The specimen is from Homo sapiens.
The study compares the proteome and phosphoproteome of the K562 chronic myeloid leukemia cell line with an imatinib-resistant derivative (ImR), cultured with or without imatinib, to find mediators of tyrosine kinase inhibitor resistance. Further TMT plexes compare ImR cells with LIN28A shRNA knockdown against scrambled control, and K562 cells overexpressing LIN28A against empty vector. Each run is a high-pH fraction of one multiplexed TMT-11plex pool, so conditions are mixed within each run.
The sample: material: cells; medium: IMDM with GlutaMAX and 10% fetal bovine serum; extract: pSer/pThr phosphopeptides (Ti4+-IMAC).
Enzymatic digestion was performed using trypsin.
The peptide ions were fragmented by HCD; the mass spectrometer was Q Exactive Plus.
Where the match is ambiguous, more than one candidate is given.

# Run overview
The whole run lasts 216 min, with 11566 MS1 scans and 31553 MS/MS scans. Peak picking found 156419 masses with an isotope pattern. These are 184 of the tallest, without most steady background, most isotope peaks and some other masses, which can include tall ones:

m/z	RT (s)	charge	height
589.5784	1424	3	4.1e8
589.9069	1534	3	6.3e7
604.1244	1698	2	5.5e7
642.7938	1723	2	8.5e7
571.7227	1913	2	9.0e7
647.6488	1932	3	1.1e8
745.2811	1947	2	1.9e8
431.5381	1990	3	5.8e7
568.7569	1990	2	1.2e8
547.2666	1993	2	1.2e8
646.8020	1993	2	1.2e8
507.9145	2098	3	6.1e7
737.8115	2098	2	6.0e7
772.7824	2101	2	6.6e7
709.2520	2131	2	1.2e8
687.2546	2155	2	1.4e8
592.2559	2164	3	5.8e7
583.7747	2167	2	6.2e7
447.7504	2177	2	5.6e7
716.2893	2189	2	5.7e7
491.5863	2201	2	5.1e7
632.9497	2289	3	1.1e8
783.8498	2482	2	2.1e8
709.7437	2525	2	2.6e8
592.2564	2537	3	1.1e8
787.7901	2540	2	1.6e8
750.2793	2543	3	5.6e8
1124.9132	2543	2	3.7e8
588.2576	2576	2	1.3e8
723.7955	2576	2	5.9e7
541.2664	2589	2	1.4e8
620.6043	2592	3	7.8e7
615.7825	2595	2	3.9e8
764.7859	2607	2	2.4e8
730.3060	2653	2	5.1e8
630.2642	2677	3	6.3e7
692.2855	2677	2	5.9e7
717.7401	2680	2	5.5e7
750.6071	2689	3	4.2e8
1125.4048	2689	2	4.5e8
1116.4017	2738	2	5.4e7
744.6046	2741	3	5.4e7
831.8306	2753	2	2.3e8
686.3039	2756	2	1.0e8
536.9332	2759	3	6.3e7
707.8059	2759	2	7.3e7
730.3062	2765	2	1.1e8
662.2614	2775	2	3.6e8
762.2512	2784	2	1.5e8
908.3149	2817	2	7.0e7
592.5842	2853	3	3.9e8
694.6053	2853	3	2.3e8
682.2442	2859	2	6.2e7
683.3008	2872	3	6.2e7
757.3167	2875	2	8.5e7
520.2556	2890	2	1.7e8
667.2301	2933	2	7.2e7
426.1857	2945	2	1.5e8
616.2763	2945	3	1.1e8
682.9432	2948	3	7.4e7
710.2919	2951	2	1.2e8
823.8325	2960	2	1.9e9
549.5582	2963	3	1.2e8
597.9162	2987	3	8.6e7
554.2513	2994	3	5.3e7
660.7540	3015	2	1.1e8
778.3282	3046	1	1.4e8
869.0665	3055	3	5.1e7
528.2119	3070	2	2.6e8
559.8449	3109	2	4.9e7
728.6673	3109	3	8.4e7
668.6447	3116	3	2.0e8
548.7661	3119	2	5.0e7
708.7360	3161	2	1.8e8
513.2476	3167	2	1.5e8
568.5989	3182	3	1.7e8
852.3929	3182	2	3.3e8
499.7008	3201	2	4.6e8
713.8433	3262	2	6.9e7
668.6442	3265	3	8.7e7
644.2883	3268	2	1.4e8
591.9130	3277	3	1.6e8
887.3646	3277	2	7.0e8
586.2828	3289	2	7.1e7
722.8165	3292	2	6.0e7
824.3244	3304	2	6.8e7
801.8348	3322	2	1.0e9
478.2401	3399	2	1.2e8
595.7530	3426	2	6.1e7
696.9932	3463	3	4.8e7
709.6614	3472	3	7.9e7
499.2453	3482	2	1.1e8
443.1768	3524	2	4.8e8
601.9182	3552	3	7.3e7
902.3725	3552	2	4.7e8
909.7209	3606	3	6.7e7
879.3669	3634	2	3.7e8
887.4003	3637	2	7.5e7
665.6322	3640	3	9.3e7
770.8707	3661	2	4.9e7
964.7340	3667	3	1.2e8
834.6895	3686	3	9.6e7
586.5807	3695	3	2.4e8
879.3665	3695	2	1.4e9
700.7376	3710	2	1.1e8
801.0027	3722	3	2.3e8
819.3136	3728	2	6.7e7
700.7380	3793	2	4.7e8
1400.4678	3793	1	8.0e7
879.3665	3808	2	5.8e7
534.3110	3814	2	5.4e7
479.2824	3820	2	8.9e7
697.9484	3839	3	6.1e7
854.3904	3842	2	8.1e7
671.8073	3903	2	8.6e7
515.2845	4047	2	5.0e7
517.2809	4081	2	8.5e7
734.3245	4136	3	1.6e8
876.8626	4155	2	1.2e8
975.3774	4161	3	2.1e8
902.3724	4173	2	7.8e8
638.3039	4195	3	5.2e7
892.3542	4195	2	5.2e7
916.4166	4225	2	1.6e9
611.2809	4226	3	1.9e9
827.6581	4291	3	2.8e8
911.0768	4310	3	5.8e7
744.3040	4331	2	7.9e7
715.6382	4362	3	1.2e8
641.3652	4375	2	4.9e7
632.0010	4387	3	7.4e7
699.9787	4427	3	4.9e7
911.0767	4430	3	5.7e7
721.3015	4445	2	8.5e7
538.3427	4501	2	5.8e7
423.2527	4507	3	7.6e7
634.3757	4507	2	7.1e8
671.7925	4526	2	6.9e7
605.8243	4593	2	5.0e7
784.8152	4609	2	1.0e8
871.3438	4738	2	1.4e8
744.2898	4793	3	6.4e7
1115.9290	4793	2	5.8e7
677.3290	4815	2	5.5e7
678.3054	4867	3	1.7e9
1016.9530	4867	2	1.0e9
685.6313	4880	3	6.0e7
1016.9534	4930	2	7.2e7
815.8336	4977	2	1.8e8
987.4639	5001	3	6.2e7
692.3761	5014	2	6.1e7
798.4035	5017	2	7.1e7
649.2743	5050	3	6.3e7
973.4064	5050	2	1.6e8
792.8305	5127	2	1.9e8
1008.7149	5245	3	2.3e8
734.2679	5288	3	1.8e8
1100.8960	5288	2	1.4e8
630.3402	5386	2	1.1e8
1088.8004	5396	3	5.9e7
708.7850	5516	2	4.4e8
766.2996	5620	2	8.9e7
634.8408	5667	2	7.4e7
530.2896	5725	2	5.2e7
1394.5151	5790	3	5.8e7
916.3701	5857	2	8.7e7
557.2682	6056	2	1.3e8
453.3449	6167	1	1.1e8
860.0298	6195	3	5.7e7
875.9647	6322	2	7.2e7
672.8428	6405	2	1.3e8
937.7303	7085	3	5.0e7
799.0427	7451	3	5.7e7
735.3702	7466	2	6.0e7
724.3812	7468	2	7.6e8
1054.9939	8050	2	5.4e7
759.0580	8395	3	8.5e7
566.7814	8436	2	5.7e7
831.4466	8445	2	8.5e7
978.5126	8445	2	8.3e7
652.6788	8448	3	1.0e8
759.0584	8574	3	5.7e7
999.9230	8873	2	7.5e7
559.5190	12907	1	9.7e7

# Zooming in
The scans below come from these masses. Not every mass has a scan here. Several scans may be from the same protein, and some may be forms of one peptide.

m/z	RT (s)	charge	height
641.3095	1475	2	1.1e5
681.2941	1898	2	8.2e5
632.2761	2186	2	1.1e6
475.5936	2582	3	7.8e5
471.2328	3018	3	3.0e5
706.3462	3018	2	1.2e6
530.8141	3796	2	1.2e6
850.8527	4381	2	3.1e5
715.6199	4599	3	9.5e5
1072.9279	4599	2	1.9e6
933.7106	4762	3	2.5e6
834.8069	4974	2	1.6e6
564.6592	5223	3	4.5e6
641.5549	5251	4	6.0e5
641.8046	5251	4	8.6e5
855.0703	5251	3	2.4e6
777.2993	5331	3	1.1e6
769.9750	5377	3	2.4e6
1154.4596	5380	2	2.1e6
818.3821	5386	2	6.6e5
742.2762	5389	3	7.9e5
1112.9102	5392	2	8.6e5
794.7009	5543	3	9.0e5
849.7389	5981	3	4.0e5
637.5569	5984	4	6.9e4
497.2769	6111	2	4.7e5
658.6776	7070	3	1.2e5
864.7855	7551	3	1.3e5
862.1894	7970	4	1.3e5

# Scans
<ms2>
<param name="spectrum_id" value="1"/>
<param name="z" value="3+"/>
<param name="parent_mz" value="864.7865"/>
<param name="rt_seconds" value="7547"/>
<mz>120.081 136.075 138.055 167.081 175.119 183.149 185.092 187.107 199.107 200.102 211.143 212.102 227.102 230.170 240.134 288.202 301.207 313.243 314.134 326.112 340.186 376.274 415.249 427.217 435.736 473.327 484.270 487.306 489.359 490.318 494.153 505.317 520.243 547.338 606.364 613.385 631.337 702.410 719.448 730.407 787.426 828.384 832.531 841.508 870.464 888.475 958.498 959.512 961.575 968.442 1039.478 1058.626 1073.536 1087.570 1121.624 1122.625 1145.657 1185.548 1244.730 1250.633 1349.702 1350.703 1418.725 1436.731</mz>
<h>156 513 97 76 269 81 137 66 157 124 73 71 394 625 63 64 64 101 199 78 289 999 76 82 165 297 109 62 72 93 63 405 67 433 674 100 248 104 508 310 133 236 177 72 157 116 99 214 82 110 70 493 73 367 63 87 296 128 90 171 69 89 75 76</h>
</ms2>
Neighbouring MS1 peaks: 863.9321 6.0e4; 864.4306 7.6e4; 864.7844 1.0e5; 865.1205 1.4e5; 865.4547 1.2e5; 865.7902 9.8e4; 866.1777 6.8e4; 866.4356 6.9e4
Top candidate: (+229.16)-ANS(+79.97)FVGTAQYVSPELLTEK(+229.16)
Match confidence: near certain
Source protein: 3-phosphoinositide-dependent protein kinase 1 (PDPK1, O15530) (or a close relative)
Ions assigned: 376.27 y1 | 606.36 y3 | 230.17 intact tag | 136.08 immonium Y | 719.45 y4 | 1058.63 y7 | 505.32 y2 | 227.10 internal PE | 1087.57 b9-98 | 730.41 b5-98 | 1145.66 y8 | 340.19 internal PEL | 631.34 b4-98 | 828.38 b5 | 959.51 b8-98 | 314.13 internal SPE | 832.53 y5 | 1250.63 b10-98 | 199.11 internal PE-28 | 120.08 immonium F | 185.09 internal SP | 787.43 b6-98 | 1185.55 b9 | 200.10 internal AQ | 888.48 b7-98 | 968.44 b7-18 | 484.27 b3-98 | 1244.73 y9 | 1350.70 b11-98 M+1 | 427.22 internal SPEL | 961.58 y6 | 167.08 internal SP-18 | 1436.73 b12-98 | 415.25 b2 | 1039.48 b8-18 | 1349.70 b11-98 | 187.11 internal VS | 301.21 b1 | 487.31 y2-18

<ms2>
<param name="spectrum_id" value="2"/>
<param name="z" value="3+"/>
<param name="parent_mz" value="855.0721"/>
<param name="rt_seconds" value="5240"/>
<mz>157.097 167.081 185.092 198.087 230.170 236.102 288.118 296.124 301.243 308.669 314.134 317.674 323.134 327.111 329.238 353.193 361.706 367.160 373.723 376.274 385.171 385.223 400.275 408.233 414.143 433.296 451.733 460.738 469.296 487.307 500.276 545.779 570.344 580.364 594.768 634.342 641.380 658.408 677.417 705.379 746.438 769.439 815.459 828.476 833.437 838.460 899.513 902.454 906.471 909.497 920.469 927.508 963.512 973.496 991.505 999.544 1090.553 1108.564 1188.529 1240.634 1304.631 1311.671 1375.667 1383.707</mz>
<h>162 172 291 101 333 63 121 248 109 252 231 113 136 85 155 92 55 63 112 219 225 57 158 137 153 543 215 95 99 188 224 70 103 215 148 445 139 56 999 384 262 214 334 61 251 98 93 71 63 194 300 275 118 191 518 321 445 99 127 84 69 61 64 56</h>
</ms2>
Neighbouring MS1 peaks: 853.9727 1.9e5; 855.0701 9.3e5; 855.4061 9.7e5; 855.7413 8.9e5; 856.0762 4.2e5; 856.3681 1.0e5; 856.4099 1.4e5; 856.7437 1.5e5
Top candidate: (+229.16)-VASM(+15.99)AQSAPSEAPSC(+57.02)S(+79.97)PFGK(+229.16)
Match confidence: near certain
Source protein: 55 kDa erythrocyte membrane protein (MPP1, Q00013)
Ions assigned: 677.42 y4 | 433.30 y2 | 991.51 b8 | 1090.55 y8-98 | 634.34 b4 | 705.38 b5 | 230.17 intact tag | 920.47 b7 | 185.09 internal PS | 927.51 b8-64 | 746.44 y5-98 | 833.44 b6 | 296.12 internal PSE-18 | 314.13 internal PSE | 385.17 internal APSE | 376.27 y1 | 580.36 y3 | 769.44 b6-64 | 973.50 b8-18 | 487.31 b3 | 167.08 internal PS-18 | 157.10 internal PS-28 | 400.28 b2 | 329.24 b1 | 594.77 y8(2+) | 641.38 b5-64 | 1188.53 y8 | 288.12 internal SEA | 963.51 a8 | 373.72 y5-98(2+) | 301.24 a1 | 570.34 b4-64 | 469.30 b3-18 | 1240.63 b11-64 | 902.45 b7-18 | 545.78 y8-98(2+) | 1304.63 b11 | 1375.67 b12 | 906.47 y6-98 | 1311.67 b12-64

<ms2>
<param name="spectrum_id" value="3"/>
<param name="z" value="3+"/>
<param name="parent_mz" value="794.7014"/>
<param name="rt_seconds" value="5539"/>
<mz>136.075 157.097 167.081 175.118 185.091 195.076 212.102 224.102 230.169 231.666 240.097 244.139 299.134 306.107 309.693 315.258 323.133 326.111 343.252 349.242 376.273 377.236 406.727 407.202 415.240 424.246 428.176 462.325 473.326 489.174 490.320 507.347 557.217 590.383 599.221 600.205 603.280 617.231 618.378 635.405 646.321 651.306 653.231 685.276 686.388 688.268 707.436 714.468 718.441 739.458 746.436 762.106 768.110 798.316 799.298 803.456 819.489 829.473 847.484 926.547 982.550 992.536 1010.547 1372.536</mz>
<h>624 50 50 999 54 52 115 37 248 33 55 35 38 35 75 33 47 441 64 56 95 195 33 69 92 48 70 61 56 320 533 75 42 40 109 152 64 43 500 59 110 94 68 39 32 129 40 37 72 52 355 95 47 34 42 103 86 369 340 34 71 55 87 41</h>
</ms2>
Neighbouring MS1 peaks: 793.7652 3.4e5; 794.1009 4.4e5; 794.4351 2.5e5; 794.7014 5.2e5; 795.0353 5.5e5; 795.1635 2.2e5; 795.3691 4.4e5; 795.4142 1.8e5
Top candidate: (+229.16)-FIQQTYPSGGEEQAQYC(+47.98)R
Match confidence: very likely
Source protein: Programmed cell death 6-interacting protein (PDCD6IP, Q8WUM4)
Ions assigned: 175.12 y1 | 136.08 immonium Y | 490.32 b2 | 618.38 b3 | 326.11 y2 | 829.47 b5-18 | 746.44 b4 | 847.48 b5 | 489.17 y3 | 230.17 intact tag | 377.24 b1 | 600.21 y4-17 | 688.27 y5 | 599.22 y4-18 | 1010.55 b6 | 819.49 a5 | 718.44 a4 | 982.55 a6 | 428.18 internal PSGGE | 462.33 a2 | 349.24 a1 | 992.54 b6-18 | 185.09 internal PS | 157.10 internal PS-28 | 167.08 internal PS-18 | 617.23 y4 | 799.30 y6-17 | 557.22 y9-18(2+) | 1372.54 y12 | 590.38 a3 | 299.13 internal PSGG

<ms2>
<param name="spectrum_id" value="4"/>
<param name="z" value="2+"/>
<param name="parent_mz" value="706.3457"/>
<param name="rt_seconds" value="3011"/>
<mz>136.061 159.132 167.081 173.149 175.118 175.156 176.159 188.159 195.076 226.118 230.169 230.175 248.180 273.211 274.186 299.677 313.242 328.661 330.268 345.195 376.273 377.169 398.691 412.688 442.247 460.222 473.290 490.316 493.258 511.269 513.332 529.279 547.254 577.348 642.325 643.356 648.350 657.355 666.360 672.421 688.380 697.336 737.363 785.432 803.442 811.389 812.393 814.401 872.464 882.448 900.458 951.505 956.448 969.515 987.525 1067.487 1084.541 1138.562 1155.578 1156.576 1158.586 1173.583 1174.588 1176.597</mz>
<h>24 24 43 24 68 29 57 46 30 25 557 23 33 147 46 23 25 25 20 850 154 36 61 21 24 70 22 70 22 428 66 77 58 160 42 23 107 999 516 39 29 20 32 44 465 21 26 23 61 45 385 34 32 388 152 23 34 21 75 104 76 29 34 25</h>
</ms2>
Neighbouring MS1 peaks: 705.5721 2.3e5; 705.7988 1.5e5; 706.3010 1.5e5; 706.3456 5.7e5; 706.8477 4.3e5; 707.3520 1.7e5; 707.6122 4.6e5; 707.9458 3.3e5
Top candidate: (+229.16)-DPS(+79.97)PESNK(+229.16)
Match confidence: near certain
Source protein: Polyhomeotic-like protein 3 (PHC3, Q8NDX5)
Ions assigned: 657.36 precursor-98(2+) | 345.20 b1 | 230.17 intact tag | 803.44 y5 | 511.27 b3-98 | 969.52 y7-98 | 577.35 y3 | 376.27 y1 | 490.32 y2 | 872.46 y6-98 | 785.43 y5-18 | 737.36 b5-98 | 688.38 y4-18 | 442.25 b2 | 1067.49 y7 | 473.29 y2-17 | 697.34 precursor-18(2+)

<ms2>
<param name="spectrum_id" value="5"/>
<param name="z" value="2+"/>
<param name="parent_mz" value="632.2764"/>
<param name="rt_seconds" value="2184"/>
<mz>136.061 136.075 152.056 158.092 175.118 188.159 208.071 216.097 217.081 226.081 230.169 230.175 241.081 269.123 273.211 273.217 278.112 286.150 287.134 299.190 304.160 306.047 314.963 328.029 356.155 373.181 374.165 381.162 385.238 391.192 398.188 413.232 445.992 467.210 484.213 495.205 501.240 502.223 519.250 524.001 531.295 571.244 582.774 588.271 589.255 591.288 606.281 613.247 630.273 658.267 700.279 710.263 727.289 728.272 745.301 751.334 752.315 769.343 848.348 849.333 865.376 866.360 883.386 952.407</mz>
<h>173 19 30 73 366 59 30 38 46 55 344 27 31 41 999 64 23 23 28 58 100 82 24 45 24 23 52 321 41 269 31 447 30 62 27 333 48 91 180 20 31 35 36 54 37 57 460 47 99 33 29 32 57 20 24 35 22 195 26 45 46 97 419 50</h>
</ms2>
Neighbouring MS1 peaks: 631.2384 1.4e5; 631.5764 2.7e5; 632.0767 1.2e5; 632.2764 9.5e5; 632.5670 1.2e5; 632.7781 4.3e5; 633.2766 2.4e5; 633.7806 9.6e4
Top candidate: (+229.16)-C(+47.98)NYSQSER
Match confidence: very likely
Source protein: Zinc finger CCCH-type antiviral protein 1 (ZC3HAV1, Q7Z2W4)
Ions assigned: 606.28 y5 | 883.39 y7 | 175.12 y1 | 230.17 intact tag | 495.21 b2 | 381.16 b1 | 391.19 y3 | 769.34 y6 | 519.25 y4 | 304.16 y2 | 630.27 a3 | 866.36 y7-17 | 502.22 y4-17 | 158.09 y1-17 | 467.21 a2 | 727.29 b4-18 | 588.27 y5-18 | 374.17 y3-17 | 501.24 y4-18 | 217.08 internal SE | 865.38 y7-18 | 216.10 internal SQ | 589.26 y5-17 | 751.33 y6-18 | 658.27 b3 | 287.13 y2-17 | 745.30 b4 | 286.15 y2-18 | 373.18 y3-18 | 278.11 internal NY | 752.32 y6-17 | 728.27 b4-17 | 136.08 immonium Y

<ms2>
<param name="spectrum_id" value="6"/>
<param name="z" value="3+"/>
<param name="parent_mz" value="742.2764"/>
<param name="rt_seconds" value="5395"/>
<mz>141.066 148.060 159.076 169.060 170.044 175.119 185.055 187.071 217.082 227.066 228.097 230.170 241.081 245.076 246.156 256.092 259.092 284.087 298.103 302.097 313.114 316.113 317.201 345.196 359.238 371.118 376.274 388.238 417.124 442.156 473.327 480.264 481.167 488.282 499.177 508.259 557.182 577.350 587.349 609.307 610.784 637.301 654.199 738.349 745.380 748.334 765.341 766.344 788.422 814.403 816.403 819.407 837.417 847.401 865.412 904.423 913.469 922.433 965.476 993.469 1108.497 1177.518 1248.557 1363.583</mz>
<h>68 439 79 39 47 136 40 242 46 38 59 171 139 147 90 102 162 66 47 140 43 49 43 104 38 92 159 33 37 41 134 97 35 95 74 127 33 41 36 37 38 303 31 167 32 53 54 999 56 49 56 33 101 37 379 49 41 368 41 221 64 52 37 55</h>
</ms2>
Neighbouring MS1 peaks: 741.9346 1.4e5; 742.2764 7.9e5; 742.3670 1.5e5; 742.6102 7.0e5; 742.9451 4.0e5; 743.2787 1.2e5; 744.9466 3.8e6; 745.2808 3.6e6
Top candidate: (+229.16)-DYEEVGADS(+79.97)ADGEDEGEE
Match confidence: near certain
Source protein: Tubulin alpha-1C chain (TUBA1C, Q9BQE3)
Ions assigned: 766.34 b4 | 148.06 y1 | 865.41 b5 | 922.43 b6 | 637.30 b3 | 187.07 internal AD | 993.47 b7 | 230.17 intact tag | 738.35 a4 | 259.09 y2-18 | 245.08 internal ED | 302.10 internal DGE | 508.26 b2 | 345.20 b1 | 837.42 a5 | 480.26 a2 | 159.08 internal AD-28 | 284.09 internal DGE-18 | 1108.50 b8 | 1363.58 b11-98 | 748.33 b4-18 | 1177.52 b9-98 | 904.42 b6-18 | 316.11 y3-18 | 217.08 internal ED-28 | 317.20 a1 | 965.48 a7 | 227.07 internal ED-18 | 609.31 a3 | 847.40 b5-18 | 417.12 internal DGED | 1248.56 b10-98

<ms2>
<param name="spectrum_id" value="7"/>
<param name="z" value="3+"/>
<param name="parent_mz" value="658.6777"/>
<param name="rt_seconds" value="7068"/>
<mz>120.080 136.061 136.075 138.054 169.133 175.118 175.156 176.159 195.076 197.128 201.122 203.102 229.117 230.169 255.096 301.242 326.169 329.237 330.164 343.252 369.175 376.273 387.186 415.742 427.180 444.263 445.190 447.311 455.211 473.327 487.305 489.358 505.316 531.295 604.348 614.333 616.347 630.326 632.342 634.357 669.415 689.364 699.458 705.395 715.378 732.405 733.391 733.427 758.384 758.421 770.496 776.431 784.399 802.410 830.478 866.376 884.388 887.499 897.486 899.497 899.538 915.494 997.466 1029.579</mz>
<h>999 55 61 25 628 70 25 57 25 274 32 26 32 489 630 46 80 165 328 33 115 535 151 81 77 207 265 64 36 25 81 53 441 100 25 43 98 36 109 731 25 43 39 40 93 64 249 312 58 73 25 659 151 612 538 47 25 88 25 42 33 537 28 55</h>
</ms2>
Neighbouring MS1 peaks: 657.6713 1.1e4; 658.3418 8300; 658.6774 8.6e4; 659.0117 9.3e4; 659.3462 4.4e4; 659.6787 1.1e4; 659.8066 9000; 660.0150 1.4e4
Top candidate: unassigned

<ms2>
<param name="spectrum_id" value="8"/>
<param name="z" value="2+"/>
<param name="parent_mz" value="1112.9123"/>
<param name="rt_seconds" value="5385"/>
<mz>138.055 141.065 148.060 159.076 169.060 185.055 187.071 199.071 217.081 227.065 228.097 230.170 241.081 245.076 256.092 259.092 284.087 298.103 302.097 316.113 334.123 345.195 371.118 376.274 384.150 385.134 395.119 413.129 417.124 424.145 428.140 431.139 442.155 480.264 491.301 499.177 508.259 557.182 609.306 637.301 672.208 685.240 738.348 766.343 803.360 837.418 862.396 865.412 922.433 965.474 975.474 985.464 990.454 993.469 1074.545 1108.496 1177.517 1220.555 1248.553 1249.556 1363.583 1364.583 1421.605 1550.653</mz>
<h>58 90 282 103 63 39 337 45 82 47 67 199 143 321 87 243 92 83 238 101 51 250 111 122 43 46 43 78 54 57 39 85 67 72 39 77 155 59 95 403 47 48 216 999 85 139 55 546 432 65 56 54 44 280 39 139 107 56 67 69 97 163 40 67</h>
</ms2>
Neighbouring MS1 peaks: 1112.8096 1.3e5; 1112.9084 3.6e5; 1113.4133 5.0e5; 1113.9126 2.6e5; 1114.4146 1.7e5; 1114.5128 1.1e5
Same neutral mass as scan 6, in a different charge state and at about the same time. Shared peaks include scan 6's b2, b3, b4, b5, b6, b7, b8 and y1.
Top candidate: (+229.16)-DYEEVGADS(+79.97)ADGEDEGEE
Match confidence: near certain
Source protein: Tubulin alpha-1C chain (TUBA1C, Q9BQE3)
Ions assigned: 766.34 b4 | 865.41 b5 | 922.43 b6 | 637.30 b3 | 187.07 internal AD | 245.08 internal ED | 148.06 y1 | 993.47 b7 | 345.20 b1 | 259.09 y2-18 | 302.10 internal DGE | 738.35 a4 | 230.17 intact tag | 508.26 b2 | 837.42 a5 | 1108.50 b8 | 1177.52 b9-98 | 159.08 internal AD-28 | 316.11 y3-18 | 1363.58 b11-98 | 609.31 a3 | 284.09 internal DGE-18 | 431.14 internal GEDE | 217.08 internal ED-28 | 480.26 a2 | 1249.56 b10-98 M+1 | 1248.55 b10-98 | 965.47 a7 | 417.12 internal DGED | 334.12 y3 | 227.07 internal ED-18

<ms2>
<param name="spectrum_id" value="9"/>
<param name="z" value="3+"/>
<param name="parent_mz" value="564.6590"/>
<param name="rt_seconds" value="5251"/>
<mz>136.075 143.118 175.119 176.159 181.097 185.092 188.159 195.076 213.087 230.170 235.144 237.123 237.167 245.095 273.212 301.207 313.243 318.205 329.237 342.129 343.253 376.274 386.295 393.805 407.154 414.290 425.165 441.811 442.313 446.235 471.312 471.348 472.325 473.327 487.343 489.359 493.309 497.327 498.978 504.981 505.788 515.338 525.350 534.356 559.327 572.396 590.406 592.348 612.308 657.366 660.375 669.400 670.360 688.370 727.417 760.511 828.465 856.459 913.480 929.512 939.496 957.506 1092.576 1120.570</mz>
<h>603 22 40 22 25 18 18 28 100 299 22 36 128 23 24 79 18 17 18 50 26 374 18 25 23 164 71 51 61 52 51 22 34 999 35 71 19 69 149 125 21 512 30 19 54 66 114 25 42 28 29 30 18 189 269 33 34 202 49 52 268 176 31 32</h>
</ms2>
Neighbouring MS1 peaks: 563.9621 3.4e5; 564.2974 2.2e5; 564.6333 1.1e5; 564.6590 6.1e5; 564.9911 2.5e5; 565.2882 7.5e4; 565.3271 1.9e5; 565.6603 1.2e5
Top candidate: (+229.16)-VTEEPM(+15.99)GITLK(+229.16)
Match confidence: near certain
Source protein: 55 kDa erythrocyte membrane protein (MPP1, Q00013)
Ions assigned: 376.27 y1 | 230.17 intact tag | 688.37 b4 | 590.41 y3 | 489.36 y2 | 572.40 y3-18 | 559.33 b3 | 760.51 y5 | 660.38 a4 | 471.35 y2-18 | 329.24 b1 | 670.36 b4-18

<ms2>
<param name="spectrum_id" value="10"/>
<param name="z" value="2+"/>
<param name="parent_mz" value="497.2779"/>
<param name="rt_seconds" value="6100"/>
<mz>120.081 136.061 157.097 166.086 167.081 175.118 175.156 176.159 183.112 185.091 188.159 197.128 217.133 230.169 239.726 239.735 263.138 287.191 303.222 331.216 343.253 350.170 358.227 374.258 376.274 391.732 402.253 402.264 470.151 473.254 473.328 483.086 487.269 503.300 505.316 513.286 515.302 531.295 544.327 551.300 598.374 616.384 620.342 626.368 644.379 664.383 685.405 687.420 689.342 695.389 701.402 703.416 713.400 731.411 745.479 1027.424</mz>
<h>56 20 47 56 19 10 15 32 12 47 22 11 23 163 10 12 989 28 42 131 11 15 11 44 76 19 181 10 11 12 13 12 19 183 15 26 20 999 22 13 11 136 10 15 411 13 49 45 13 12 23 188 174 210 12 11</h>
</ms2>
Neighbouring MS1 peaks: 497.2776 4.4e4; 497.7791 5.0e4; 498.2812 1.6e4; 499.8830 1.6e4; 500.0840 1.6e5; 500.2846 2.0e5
Top candidate: (+229.16)-TAELSPF
Match confidence: near certain
Source protein: 55 kDa erythrocyte membrane protein (MPP1, Q00013)
Ions assigned: 531.30 b3 | 263.14 y2 | 644.38 b4 | 731.41 b5 | 703.42 a5 | 503.30 a3 | 402.25 b2 | 713.40 b5-18 | 230.17 intact tag | 616.38 a4 | 331.22 b1 | 166.09 y1 | 120.08 immonium F | 185.09 internal SP | 157.10 internal SP-28 | 374.26 a2 | 303.22 a1 | 513.29 b3-18 | 167.08 internal SP-18 | 350.17 y3 | 626.37 b4-18

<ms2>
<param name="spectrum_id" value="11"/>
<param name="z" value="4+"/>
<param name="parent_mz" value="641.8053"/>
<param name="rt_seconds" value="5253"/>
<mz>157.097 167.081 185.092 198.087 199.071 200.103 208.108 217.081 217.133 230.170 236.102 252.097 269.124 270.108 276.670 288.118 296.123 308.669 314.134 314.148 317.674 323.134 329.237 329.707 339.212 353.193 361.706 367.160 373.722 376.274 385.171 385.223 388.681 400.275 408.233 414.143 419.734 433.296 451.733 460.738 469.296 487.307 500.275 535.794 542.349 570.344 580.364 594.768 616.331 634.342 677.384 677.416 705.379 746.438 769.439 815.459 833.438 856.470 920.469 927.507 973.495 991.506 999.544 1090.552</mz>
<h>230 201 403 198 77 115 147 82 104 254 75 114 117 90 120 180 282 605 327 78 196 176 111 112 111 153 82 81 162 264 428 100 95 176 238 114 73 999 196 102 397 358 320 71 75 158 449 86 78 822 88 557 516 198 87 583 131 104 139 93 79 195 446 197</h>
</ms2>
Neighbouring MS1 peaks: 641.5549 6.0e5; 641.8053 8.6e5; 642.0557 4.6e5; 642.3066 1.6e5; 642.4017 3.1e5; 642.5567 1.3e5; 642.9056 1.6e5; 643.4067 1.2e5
Top candidate: (+229.16)-VASM(+15.99)AQSAPSEAPSC(+57.02)S(+79.97)PFGK(+229.16) isolated at M+1
Match confidence: near certain
Source protein: 55 kDa erythrocyte membrane protein (MPP1, Q00013)
Ions assigned: 433.30 y2 | 634.34 b4 | 677.42 y4 | 705.38 b5 | 580.36 y3 | 385.17 internal APSE | 185.09 internal PS | 469.30 b3-18 | 487.31 b3 | 314.13 internal PSE | 296.12 internal PSE-18 | 376.27 y1 | 230.17 intact tag | 157.10 internal PS-28 | 167.08 internal PS-18 | 746.44 y5-98 | 1090.55 y8-98 | 991.51 b8 | 288.12 internal SEA | 400.28 b2 | 373.72 y5-98(2+) | 570.34 b4-64 | 920.47 b7 | 833.44 b6 | 200.10 internal AQ | 339.21 y4(2+) | 329.24 b1 | 856.47 b7-64 | 927.51 b8-64 | 270.11 internal SEA-18 | 677.38 a5 | 769.44 b6-64 | 594.77 y8(2+) | 217.08 internal SE | 973.50 b8-18 | 616.33 b4-18 | 199.07 internal SE-18

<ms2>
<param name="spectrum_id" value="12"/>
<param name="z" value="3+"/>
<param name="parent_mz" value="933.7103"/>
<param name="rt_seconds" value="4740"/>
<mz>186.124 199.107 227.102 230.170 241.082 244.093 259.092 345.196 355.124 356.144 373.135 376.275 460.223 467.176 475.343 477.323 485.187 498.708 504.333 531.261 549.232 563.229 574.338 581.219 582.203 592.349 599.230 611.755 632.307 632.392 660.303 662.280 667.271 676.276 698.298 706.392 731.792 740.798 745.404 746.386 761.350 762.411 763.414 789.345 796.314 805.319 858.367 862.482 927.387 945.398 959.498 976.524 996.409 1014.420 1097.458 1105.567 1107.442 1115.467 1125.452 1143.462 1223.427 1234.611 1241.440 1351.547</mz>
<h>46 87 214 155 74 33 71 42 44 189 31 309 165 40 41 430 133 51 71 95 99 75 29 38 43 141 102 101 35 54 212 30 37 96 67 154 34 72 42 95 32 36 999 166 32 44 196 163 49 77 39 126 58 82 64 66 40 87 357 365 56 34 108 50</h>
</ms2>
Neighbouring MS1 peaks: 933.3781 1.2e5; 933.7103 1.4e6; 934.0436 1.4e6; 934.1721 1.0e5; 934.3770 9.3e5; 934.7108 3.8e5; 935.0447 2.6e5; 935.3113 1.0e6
Top candidate: (+229.16)-DDAEES(+79.97)SS(+79.97)EPEEENVGNDTK(+229.16)
Match confidence: likely
Not ruled out: (+229.16)-DDAEESS(+79.97)S(+79.97)EPEEENVGNDTK(+229.16) [long shot]
Source protein: Nucleolar GTP-binding protein 2 (GNL2, Q13823)
Ions assigned, assuming the first: 763.41 y5 | 477.32 y2 | 376.28 y1 | 227.10 internal EP | 660.30 b4 | 858.37 b6-98 | 356.14 internal EPE | 789.35 b5 | 460.22 b2 | 862.48 y6 | 230.17 intact tag | 706.39 y4 | 592.35 y3 | 485.19 internal EPEE | 976.52 y7 | 1241.44 b9-98 | 599.23 internal PEEEN | 746.39 y5-17 | 531.26 b3 | 199.11 internal EP-28 | 945.40 b7-98 | 241.08 internal EE-18 | 259.09 internal EE | 698.30 internal PEEENV | 1105.57 y8 | 355.12 internal EEN-18 | 745.40 y5-18 | 345.20 b1 | 959.50 y7-17 | 632.31 a4 | 1234.61 y9 | 244.09 internal EN | 761.35 a5 | 373.14 internal EEN | 574.34 y3-18

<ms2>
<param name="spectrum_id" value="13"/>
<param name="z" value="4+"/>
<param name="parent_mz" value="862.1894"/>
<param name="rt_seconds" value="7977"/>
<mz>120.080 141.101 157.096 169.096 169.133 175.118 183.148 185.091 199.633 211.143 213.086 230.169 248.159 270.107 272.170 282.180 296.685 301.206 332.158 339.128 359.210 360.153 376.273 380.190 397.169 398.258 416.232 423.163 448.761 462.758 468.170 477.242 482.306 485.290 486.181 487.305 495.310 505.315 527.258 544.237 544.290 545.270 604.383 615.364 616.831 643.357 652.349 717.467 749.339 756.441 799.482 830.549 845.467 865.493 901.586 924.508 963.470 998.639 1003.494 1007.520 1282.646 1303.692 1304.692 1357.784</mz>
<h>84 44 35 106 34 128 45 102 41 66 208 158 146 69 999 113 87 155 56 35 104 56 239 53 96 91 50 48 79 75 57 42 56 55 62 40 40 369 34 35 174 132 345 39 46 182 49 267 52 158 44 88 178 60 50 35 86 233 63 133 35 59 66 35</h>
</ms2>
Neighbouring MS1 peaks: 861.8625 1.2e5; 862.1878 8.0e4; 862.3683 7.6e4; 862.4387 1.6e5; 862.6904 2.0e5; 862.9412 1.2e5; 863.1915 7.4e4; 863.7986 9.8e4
Top candidate: (+229.16)-APPPPSS(+79.97)PPPGGAPDGSEPSPDFPALLVEK(+229.16)
Match confidence: toss-up
Not ruled out: (+229.16)-APPPPS(+79.97)SPPPGGAPDGSEPSPDFPALLVEK(+229.16) [long shot]; (+229.16)-APPPPSSPPPGGAPDGSEPS(+79.97)PDFPALLVEK(+229.16) [long shot]
Source protein: Phosphatidylinositol 3-kinase regulatory subunit beta (PIK3R2, O00459)
Ions assigned, assuming the first: 505.32 y2 | 604.38 y3 | 717.47 y4 | 376.27 y1 | 998.64 y7 | 845.47 b7-98 | 230.17 intact tag | 301.21 b1 | 282.18 internal PAL | 397.17 internal PSPD | 398.26 b2 | 830.55 y5 | 120.08 immonium F | 270.11 internal PDG | 486.18 internal PDGSE | 360.15 internal PDF | 380.19 internal PPGGA | 901.59 y6 | 477.24 internal PPPGGA | 487.31 y2-18 | 495.31 b3 | 544.24 internal PSPDF | 1357.78 y10

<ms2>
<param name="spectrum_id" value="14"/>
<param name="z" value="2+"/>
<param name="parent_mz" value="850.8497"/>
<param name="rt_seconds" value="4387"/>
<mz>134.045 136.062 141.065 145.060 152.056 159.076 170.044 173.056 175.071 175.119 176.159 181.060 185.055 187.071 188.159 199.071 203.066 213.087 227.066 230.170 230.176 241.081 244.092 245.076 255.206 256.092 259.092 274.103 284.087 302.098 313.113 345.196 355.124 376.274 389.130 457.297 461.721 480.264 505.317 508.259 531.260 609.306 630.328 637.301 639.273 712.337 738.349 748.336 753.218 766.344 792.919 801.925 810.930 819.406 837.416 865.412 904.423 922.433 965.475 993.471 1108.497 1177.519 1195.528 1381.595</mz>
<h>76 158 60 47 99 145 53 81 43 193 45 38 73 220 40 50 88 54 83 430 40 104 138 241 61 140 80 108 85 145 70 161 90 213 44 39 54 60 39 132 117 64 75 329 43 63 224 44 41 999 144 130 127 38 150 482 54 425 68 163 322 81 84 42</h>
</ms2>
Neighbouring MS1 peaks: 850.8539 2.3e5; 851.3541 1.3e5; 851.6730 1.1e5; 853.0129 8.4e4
Against scan 6, the neutral mass is about 524.12 Da lighter. The peaks in common include that scan's b1, b2, b3, b4, b5, b6, b7 and b8.
Top candidate: (+229.16)-DYEEVGADSADGED
Match confidence: near certain
Source protein: Tubulin alpha-1C chain (TUBA1C, Q9BQE3)
Ions assigned: 766.34 b4 | 865.41 b5 | 230.17 intact tag | 922.43 b6 | 637.30 b3 | 1108.50 b8 | 245.08 y2-18 | 738.35 a4 | 187.07 internal AD | 993.47 b7 | 345.20 b1 | 837.42 a5 | 302.10 y3-18 | 159.08 internal SA | 256.09 internal ADS-18 | 244.09 internal GAD | 508.26 b2 | 274.10 internal ADS | 241.08 internal EE-18 | 203.07 internal DS | 1195.53 b9 | 1177.52 b9-18 | 173.06 internal DG | 259.09 internal EE | 134.05 y1 | 185.06 internal DS-18 | 965.48 a7 | 609.31 a3 | 480.26 a2 | 141.07 internal SA-18 | 904.42 b6-18 | 145.06 internal DG-28 | 389.13 internal DSAD | 748.34 b4-18 | 175.07 internal DS-28 | 1381.60 b11

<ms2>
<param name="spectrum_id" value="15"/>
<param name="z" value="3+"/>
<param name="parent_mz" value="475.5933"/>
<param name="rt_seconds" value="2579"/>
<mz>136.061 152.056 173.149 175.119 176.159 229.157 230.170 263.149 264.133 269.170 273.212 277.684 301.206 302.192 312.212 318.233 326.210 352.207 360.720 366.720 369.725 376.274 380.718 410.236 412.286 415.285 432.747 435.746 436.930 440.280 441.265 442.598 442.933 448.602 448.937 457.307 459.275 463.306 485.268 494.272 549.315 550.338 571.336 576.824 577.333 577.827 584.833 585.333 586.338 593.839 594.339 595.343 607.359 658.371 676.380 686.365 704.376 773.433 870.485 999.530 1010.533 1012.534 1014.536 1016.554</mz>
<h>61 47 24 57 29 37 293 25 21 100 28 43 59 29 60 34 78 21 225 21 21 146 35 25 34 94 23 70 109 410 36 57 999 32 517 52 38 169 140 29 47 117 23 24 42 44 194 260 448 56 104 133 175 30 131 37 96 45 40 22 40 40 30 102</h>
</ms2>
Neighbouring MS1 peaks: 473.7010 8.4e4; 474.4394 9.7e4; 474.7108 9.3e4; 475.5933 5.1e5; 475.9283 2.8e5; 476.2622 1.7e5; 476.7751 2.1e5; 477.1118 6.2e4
Top candidate: (+229.16)-ARPPS(+79.97)GSSK(+229.16)
Match confidence: near certain
Source protein: Zinc finger CCCH-type antiviral protein 1 (ZC3HAV1, Q7Z2W4)
Ions assigned: 442.93 precursor-98(3+) | 440.28 b2-17 | 230.17 intact tag | 360.72 b5-98(2+) | 607.36 y4 | 463.31 y2 | 376.27 y1 | 676.38 y5-98 | 550.34 y3 | 269.17 b3-17(2+) | 326.21 b4(2+) | 435.75 y7-98(2+) | 301.21 b1 | 457.31 b2 | 773.43 y6-98 | 277.68 b3(2+) | 870.49 y7-98 | 229.16 b2(2+) | 273.21 a1 | 432.75 b7-98(2+)

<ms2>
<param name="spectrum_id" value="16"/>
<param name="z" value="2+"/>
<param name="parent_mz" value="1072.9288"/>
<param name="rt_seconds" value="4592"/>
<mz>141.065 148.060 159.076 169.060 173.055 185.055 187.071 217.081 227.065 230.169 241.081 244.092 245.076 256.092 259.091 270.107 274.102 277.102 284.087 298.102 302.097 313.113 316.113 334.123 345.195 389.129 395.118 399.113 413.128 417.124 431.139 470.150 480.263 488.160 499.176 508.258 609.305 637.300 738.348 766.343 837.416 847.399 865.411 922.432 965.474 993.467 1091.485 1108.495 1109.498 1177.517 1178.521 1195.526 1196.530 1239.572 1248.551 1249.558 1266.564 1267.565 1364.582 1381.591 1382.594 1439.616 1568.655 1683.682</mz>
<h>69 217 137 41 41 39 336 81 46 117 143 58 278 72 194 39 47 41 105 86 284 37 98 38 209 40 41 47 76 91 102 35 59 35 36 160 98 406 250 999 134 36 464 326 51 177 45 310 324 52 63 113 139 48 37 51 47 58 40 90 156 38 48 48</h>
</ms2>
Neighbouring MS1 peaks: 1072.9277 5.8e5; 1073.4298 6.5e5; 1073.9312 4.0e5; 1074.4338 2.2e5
Compared with scan 6, this peptide measures about 79.96 Da lighter. The peaks in common include that scan's b2, b3, b4, b5, b6, b7, b8 and y1.
Top candidate: (+229.16)-DYEEVGADSADGEDEGEE
Match confidence: near certain
Source protein: Tubulin alpha-1C chain (TUBA1C, Q9BQE3)
Ions assigned: 766.34 b4 | 865.41 b5 | 637.30 b3 | 187.07 internal AD | 922.43 b6 | 1109.50 b8 M+1 | 1108.50 b8 | 302.10 internal DGE | 245.08 internal ED | 738.35 a4 | 148.06 y1 | 345.20 b1 | 259.09 y2-18 | 993.47 b7 | 508.26 b2 | 1196.53 b9 M+1 | 159.08 internal SA | 837.42 a5 | 230.17 intact tag | 1195.53 b9 | 284.09 internal DGE-18 | 431.14 internal GEDE | 316.11 y3-18 | 609.31 a3 | 417.12 internal DGED | 1381.59 b11 | 217.08 internal ED-28 | 256.09 internal ADS-18 | 141.07 internal SA-18 | 1178.52 b9-18 M+1 | 480.26 a2 | 1267.57 b10 M+1 | 244.09 internal GAD | 1177.52 b9-18 | 965.47 a7 | 1249.56 b10-18 M+1 | 1266.56 b10 | 274.10 internal ADS | 227.07 internal ED-18 | 277.10 y2 | 173.06 internal DG | 389.13 internal DSAD | 334.12 y3 | 1248.55 b10-18 | 847.40 b5-18

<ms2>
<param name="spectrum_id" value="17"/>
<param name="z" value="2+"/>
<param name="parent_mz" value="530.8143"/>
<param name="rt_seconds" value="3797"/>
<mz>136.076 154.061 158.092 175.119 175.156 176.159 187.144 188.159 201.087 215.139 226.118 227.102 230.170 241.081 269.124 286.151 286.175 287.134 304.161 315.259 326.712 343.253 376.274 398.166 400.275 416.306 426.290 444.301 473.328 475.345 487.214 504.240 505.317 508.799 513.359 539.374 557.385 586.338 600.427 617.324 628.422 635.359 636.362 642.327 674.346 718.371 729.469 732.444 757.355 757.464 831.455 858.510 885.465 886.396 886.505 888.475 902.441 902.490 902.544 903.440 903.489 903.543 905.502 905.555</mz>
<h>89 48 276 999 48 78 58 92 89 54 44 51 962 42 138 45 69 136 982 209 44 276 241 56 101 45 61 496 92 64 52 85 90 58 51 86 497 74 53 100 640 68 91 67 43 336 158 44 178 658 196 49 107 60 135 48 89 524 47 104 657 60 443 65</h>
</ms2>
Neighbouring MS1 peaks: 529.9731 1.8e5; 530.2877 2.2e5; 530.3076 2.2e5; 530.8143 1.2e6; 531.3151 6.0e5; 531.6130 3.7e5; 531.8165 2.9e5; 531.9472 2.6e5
Top candidate: (+229.16)-LTIAEER
Match confidence: very likely
Not ruled out: (+229.16)-LTLAEER [long shot]
Source protein: Small ribosomal subunit protein eS4, X isoform (RPS4X, P62701) (or a close relative)
Ions assigned, assuming the first: 175.12 y1 | 304.16 y2 | 230.17 intact tag | 757.46 b5 | 628.42 b4 | 557.39 b3 | 444.30 b2 | 718.37 y6 | 343.25 b1 | 158.09 y1-17 | 315.26 a1 | 729.47 a5 | 287.13 y2-17 | 886.51 b6 | 617.32 y5 | 201.09 internal AE | 539.37 b3-18 | 504.24 y4 | 286.18 internal TIA | 426.29 b2-18 | 187.14 internal TI-28 | 215.14 internal TI | 600.43 a4 | 487.21 y4-17 | 858.51 a6 | 286.15 y2-18 | 416.31 a2

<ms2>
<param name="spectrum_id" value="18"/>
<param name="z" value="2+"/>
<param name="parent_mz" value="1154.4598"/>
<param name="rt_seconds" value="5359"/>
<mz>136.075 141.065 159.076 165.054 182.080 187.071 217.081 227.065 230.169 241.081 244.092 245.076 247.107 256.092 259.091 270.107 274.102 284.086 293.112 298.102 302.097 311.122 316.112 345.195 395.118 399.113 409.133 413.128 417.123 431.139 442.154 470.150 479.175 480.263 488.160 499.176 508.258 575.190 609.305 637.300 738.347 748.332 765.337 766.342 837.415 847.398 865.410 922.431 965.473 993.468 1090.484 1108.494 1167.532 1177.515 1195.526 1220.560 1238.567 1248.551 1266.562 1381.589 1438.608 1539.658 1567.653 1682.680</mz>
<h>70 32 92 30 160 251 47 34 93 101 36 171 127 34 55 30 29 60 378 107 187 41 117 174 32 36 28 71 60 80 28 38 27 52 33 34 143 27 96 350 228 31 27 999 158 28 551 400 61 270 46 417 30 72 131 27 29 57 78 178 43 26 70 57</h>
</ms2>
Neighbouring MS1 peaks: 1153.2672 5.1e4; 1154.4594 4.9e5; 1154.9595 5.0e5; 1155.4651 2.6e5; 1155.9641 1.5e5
Against scan 16, this peptide measures about 163.06 Da heavier. Shared peaks include scan 16's b4, b5, b6, b7, b8, b9, b10 and b11. Shifted by that mass: scan 16's y1 to 311.12 (y2 here).
Top candidate: (+229.16)-DYEEVGADSADGEDEGEEY
Match confidence: near certain
Source protein: Tubulin alpha-1C chain (TUBA1C, Q9BQE3)
Ions assigned: 766.34 b4 | 865.41 b5 | 1108.49 b8 | 922.43 b6 | 293.11 y2-18 | 637.30 b3 | 993.47 b7 | 187.07 internal AD | 738.35 a4 | 302.10 internal DGE | 1381.59 b11 | 345.20 b1 | 245.08 internal ED | 182.08 y1 | 837.42 a5 | 508.26 b2 | 1195.53 b9 | 316.11 internal EGE | 298.10 internal EGE-18 | 241.08 internal EE-18 | 609.31 a3 | 230.17 intact tag | 159.08 internal SA | 431.14 internal GEDE | 1266.56 b10 | 1177.52 b9-18 | 136.08 immonium Y | 1567.65 b13 | 965.47 a7 | 284.09 internal DGE-18 | 417.12 internal DGED | 1682.68 b14 | 1248.55 b10-18 | 259.09 internal EE | 480.26 a2 | 217.08 internal ED-28 | 1090.48 b8-18 | 1438.61 b12 | 311.12 y2 | 244.09 internal GAD | 256.09 internal ADS-18 | 227.07 internal ED-18 | 141.07 internal SA-18 | 748.33 b4-18 | 1167.53 a9 | 274.10 internal ADS | 1238.57 a10 | 847.40 b5-18 | 479.18 y4-18 | 1539.66 a13

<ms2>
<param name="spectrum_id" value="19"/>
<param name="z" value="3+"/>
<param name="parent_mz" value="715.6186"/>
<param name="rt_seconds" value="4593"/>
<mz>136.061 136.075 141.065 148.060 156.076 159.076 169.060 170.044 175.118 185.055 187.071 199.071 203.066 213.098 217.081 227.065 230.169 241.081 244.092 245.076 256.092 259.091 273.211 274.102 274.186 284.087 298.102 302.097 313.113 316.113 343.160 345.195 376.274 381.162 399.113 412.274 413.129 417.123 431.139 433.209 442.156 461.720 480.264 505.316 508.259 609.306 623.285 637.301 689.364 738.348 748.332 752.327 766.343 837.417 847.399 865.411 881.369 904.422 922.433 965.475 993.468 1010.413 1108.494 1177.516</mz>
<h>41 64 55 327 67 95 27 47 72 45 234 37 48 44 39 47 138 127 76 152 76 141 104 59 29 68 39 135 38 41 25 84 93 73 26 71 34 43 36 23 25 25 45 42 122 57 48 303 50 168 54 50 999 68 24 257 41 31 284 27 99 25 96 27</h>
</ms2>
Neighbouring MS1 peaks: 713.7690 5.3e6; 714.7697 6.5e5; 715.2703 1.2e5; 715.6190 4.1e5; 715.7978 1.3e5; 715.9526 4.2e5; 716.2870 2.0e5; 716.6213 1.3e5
Same neutral mass as scan 16, at another charge and at about the same time. Recurring here: scan 16's b2, b3, b4, b5, b6, b7, b8 and y1.
Top candidate: (+229.16)-DYEEVGADSADGEDEGEE
Match confidence: near certain
Source protein: Tubulin alpha-1C chain (TUBA1C, Q9BQE3)
Ions assigned: 766.34 b4 | 148.06 y1 | 637.30 b3 | 922.43 b6 | 865.41 b5 | 187.07 internal AD | 738.35 a4 | 245.08 internal ED | 259.09 y2-18 | 230.17 intact tag | 302.10 internal DGE | 508.26 b2 | 993.47 b7 | 1108.49 b8 | 159.08 internal SA | 345.20 b1 | 256.09 internal ADS-18 | 244.09 internal GAD | 284.09 internal DGE-18 | 837.42 a5 | 136.08 immonium Y | 274.10 internal ADS | 609.31 a3 | 141.07 internal SA-18 | 748.33 b4-18 | 203.07 internal DS | 227.07 internal ED-18 | 480.26 a2 | 185.06 internal DS-18 | 417.12 internal DGED | 316.11 y3-18 | 217.08 internal ED-28 | 431.14 internal GEDE | 904.42 b6-18 | 1177.52 b9-18 | 965.48 a7 | 343.16 internal VGAD | 847.40 b5-18

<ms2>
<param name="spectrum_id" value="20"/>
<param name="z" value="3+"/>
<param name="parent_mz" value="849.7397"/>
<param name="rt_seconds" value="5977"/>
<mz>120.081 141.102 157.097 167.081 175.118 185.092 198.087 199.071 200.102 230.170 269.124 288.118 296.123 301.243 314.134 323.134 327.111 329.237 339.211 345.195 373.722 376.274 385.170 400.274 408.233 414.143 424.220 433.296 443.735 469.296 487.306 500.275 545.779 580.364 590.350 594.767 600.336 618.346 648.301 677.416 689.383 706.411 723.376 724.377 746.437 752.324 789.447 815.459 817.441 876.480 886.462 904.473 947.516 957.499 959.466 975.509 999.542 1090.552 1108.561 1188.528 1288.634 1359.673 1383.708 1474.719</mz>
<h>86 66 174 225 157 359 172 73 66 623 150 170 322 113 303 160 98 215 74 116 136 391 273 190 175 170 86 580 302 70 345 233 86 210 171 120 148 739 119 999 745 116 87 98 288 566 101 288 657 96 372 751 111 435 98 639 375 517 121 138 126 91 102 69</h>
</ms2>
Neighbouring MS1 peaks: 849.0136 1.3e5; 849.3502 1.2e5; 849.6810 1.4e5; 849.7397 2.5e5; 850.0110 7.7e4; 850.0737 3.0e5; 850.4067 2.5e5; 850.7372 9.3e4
Relative to scan 2, this peptide measures about 16.00 Da lighter. Recurring here: scan 2's b2, b3, y1, y2, y3, y4, y8 and y8(2+). Shifted by that mass: that scan's b4 to 618.35, b5 to 689.38, b6 to 817.44, b7 to 904.47, b8 to 975.51.
Top candidate: (+229.16)-VASMAQSAPSEAPSC(+57.02)S(+79.97)PFGK(+229.16)
Match confidence: near certain
Source protein: 55 kDa erythrocyte membrane protein (MPP1, Q00013)
Ions assigned: 677.42 y4 | 904.47 b7 | 689.38 b5 | 618.35 b4 | 817.44 b6 | 975.51 b8 | 230.17 intact tag | 433.30 y2 | 1090.55 y8-98 | 957.50 b8-18 | 376.27 y1 | 886.46 b7-18 | 185.09 internal PS | 487.31 b3 | 296.12 internal PSE-18 | 314.13 internal PSE | 746.44 y5-98 | 385.17 internal APSE | 167.08 internal PS-18 | 329.24 b1 | 580.36 y3 | 400.27 b2 | 157.10 internal PS-28 | 590.35 a4 | 288.12 internal SEA | 600.34 b4-18 | 1188.53 y8 | 373.72 y5-98(2+) | 1288.63 b11 | 594.77 y8(2+) | 301.24 a1 | 947.52 a8 | 789.45 a6 | 876.48 a7 | 1359.67 b12 | 120.08 immonium F | 545.78 y8-98(2+) | 339.21 y4(2+) | 469.30 b3-18 | 1474.72 y12-98 | 200.10 internal AQ

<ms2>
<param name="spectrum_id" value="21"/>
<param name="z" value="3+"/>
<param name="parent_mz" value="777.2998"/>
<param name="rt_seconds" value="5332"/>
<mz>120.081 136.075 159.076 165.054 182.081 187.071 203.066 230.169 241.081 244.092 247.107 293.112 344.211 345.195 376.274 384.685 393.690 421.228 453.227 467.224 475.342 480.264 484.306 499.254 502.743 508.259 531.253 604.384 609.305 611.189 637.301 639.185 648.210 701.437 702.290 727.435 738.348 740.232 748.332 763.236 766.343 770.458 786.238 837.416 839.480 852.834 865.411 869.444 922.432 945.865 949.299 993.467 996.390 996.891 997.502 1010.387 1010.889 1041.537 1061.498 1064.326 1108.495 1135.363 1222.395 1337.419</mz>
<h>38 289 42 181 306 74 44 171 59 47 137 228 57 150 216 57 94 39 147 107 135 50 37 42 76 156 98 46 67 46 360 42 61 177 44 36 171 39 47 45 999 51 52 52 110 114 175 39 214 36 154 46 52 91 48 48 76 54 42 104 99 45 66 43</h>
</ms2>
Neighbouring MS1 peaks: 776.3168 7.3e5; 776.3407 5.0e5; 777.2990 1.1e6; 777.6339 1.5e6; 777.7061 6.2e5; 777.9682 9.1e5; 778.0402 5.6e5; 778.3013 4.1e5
Top candidate: no confident match

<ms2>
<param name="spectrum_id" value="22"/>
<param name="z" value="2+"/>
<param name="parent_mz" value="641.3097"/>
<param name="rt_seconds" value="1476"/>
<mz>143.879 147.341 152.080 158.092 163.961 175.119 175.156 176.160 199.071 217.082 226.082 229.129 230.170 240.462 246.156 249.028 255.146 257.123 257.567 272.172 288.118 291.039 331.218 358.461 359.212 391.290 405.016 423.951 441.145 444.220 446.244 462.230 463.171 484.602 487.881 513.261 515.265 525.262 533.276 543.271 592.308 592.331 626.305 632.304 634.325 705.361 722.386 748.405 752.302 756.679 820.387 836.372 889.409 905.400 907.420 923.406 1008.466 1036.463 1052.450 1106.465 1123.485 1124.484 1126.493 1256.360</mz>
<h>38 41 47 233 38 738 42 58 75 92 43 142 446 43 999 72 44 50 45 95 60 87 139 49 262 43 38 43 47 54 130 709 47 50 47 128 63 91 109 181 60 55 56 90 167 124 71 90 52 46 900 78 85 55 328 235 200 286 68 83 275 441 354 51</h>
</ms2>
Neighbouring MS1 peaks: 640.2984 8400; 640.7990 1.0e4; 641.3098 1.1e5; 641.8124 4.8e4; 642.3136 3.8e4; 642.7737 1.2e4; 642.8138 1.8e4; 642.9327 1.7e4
Top candidate: (+229.16)-ESSTADSEAR
Match confidence: near certain
Source protein: Large subunit GTPase 1 homolog (LSG1, Q9H089)
Ions assigned: 246.16 y2 | 820.39 b6 | 175.12 y1 | 462.23 y4 | 230.17 intact tag | 907.42 b7 | 1036.46 b8 | 359.21 b1 | 923.41 y9 | 158.09 y1-17 | 1008.47 a8 | 634.33 b4 | 229.13 y2-17 | 331.22 a1 | 446.24 b2 | 705.36 b5 | 533.28 b3 | 217.08 internal SE | 632.30 precursor-18(2+) | 889.41 b7-18 | 836.37 y8 | 199.07 internal SE-18 | 515.27 b3-18 | 288.12 internal TAD | 905.40 y9-18 | 444.22 y4-18

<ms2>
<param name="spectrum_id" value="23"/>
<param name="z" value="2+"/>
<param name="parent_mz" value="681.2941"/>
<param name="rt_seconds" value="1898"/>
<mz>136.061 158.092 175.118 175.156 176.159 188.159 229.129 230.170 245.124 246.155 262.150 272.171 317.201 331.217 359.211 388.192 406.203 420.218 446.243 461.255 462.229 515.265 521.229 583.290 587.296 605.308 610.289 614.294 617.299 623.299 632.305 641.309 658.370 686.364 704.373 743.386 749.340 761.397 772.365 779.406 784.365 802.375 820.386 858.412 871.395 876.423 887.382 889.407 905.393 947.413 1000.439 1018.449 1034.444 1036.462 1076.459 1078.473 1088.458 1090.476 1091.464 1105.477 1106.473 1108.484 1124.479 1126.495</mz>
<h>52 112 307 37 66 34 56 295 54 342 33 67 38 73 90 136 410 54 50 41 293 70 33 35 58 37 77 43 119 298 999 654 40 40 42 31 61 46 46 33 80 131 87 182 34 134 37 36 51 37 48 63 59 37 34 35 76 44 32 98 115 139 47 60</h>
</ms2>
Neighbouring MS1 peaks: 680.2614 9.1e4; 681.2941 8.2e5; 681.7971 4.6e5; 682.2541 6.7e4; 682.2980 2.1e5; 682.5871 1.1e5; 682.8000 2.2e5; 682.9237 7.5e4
Against scan 22, this peptide measures about 79.97 Da heavier. Shared peaks include scan 22's b1, b2, y1, y2 and y4.
Top candidate: (+229.16)-ESS(+79.97)TADSEAR
Match confidence: very likely
Source protein: Large subunit GTPase 1 homolog (LSG1, Q9H089)
Ions assigned: 632.31 precursor-98(2+) | 246.16 y2 | 175.12 y1 | 230.17 intact tag | 462.23 y4 | 802.38 b6-98 | 158.09 y1-17 | 359.21 b1 | 331.22 a1 | 515.27 b3-98 | 1018.45 b8-98 | 749.34 y7 | 229.13 y2-17 | 905.39 y9-98 | 446.24 b2 | 889.41 b7-98

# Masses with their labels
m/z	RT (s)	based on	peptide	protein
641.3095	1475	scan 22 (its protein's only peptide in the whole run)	(+229.16)-ESSTADSEAR	LSG1 (rests on one peptide)
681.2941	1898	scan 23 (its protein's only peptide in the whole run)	(+229.16)-ESS(+79.97)TADSEAR	LSG1 (rests on one peptide)
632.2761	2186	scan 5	(+229.16)-C(+47.98)NYSQSER	ZC3HAV1
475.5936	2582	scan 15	(+229.16)-ARPPS(+79.97)GSSK(+229.16)	ZC3HAV1
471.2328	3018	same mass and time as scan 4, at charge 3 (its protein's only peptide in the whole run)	(+229.16)-DPS(+79.97)PESNK(+229.16)	PHC3 (rests on one peptide)
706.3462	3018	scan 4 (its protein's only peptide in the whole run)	(+229.16)-DPS(+79.97)PESNK(+229.16)	PHC3 (rests on one peptide)
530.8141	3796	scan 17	(+229.16)-LTIAEER	RPS4X (or a close relative)
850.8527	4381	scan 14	(+229.16)-DYEEVGADSADGED	TUBA1C
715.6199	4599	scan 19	(+229.16)-DYEEVGADSADGEDEGEE	TUBA1C
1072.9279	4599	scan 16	(+229.16)-DYEEVGADSADGEDEGEE	TUBA1C
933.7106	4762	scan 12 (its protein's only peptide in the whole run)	(+229.16)-DDAEES(+79.97)SS(+79.97)EPEEENVGNDTK(+229.16) (site uncertain)	GNL2 (rests on one peptide)
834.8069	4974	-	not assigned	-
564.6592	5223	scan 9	(+229.16)-VTEEPM(+15.99)GITLK(+229.16)	MPP1
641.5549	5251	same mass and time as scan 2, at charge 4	(+229.16)-VASM(+15.99)AQSAPSEAPSC(+57.02)S(+79.97)PFGK(+229.16)	MPP1
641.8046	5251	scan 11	(+229.16)-VASM(+15.99)AQSAPSEAPSC(+57.02)S(+79.97)PFGK(+229.16) isolated at M+1	MPP1
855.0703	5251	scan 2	(+229.16)-VASM(+15.99)AQSAPSEAPSC(+57.02)S(+79.97)PFGK(+229.16)	MPP1
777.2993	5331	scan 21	not assigned	-
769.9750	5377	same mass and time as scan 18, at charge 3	(+229.16)-DYEEVGADSADGEDEGEEY	TUBA1C
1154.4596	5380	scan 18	(+229.16)-DYEEVGADSADGEDEGEEY	TUBA1C
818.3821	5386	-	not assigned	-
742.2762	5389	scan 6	(+229.16)-DYEEVGADS(+79.97)ADGEDEGEE	TUBA1C
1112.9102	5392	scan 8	(+229.16)-DYEEVGADS(+79.97)ADGEDEGEE	TUBA1C
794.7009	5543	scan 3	(+229.16)-FIQQTYPSGGEEQAQYC(+47.98)R	PDCD6IP
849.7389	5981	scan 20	(+229.16)-VASMAQSAPSEAPSC(+57.02)S(+79.97)PFGK(+229.16)	MPP1
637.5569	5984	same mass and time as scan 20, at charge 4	(+229.16)-VASMAQSAPSEAPSC(+57.02)S(+79.97)PFGK(+229.16)	MPP1
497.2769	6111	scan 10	(+229.16)-TAELSPF	MPP1
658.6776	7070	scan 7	not assigned	-
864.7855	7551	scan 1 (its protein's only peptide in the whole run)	(+229.16)-ANS(+79.97)FVGTAQYVSPELLTEK(+229.16)	PDPK1 (or a close relative) (rests on one peptide)
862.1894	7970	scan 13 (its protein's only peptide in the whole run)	(+229.16)-APPPPSS(+79.97)PPPGGAPDGSEPSPDFPALLVEK(+229.16) (site uncertain)	PIK3R2 (rests on one peptide)

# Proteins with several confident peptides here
- Scans 2, 9, 10, 11 and 20: 3 peptides of 55 kDa erythrocyte membrane protein (MPP1, Q00013). These scans cover residues 77-87, 228-247 and 390-396 of its 466 residues.
- Scans 5 and 15: 2 peptides of Zinc finger CCCH-type antiviral protein 1 (ZC3HAV1, Q7Z2W4). These scans cover residues 96-103 and 306-314 of its 902 residues.
- Scans 6, 8, 14, 16, 18 and 19: 3 peptides of Tubulin alpha-1C chain (TUBA1C, Q9BQE3). These scans cover residues 431-449 of its 449 residues.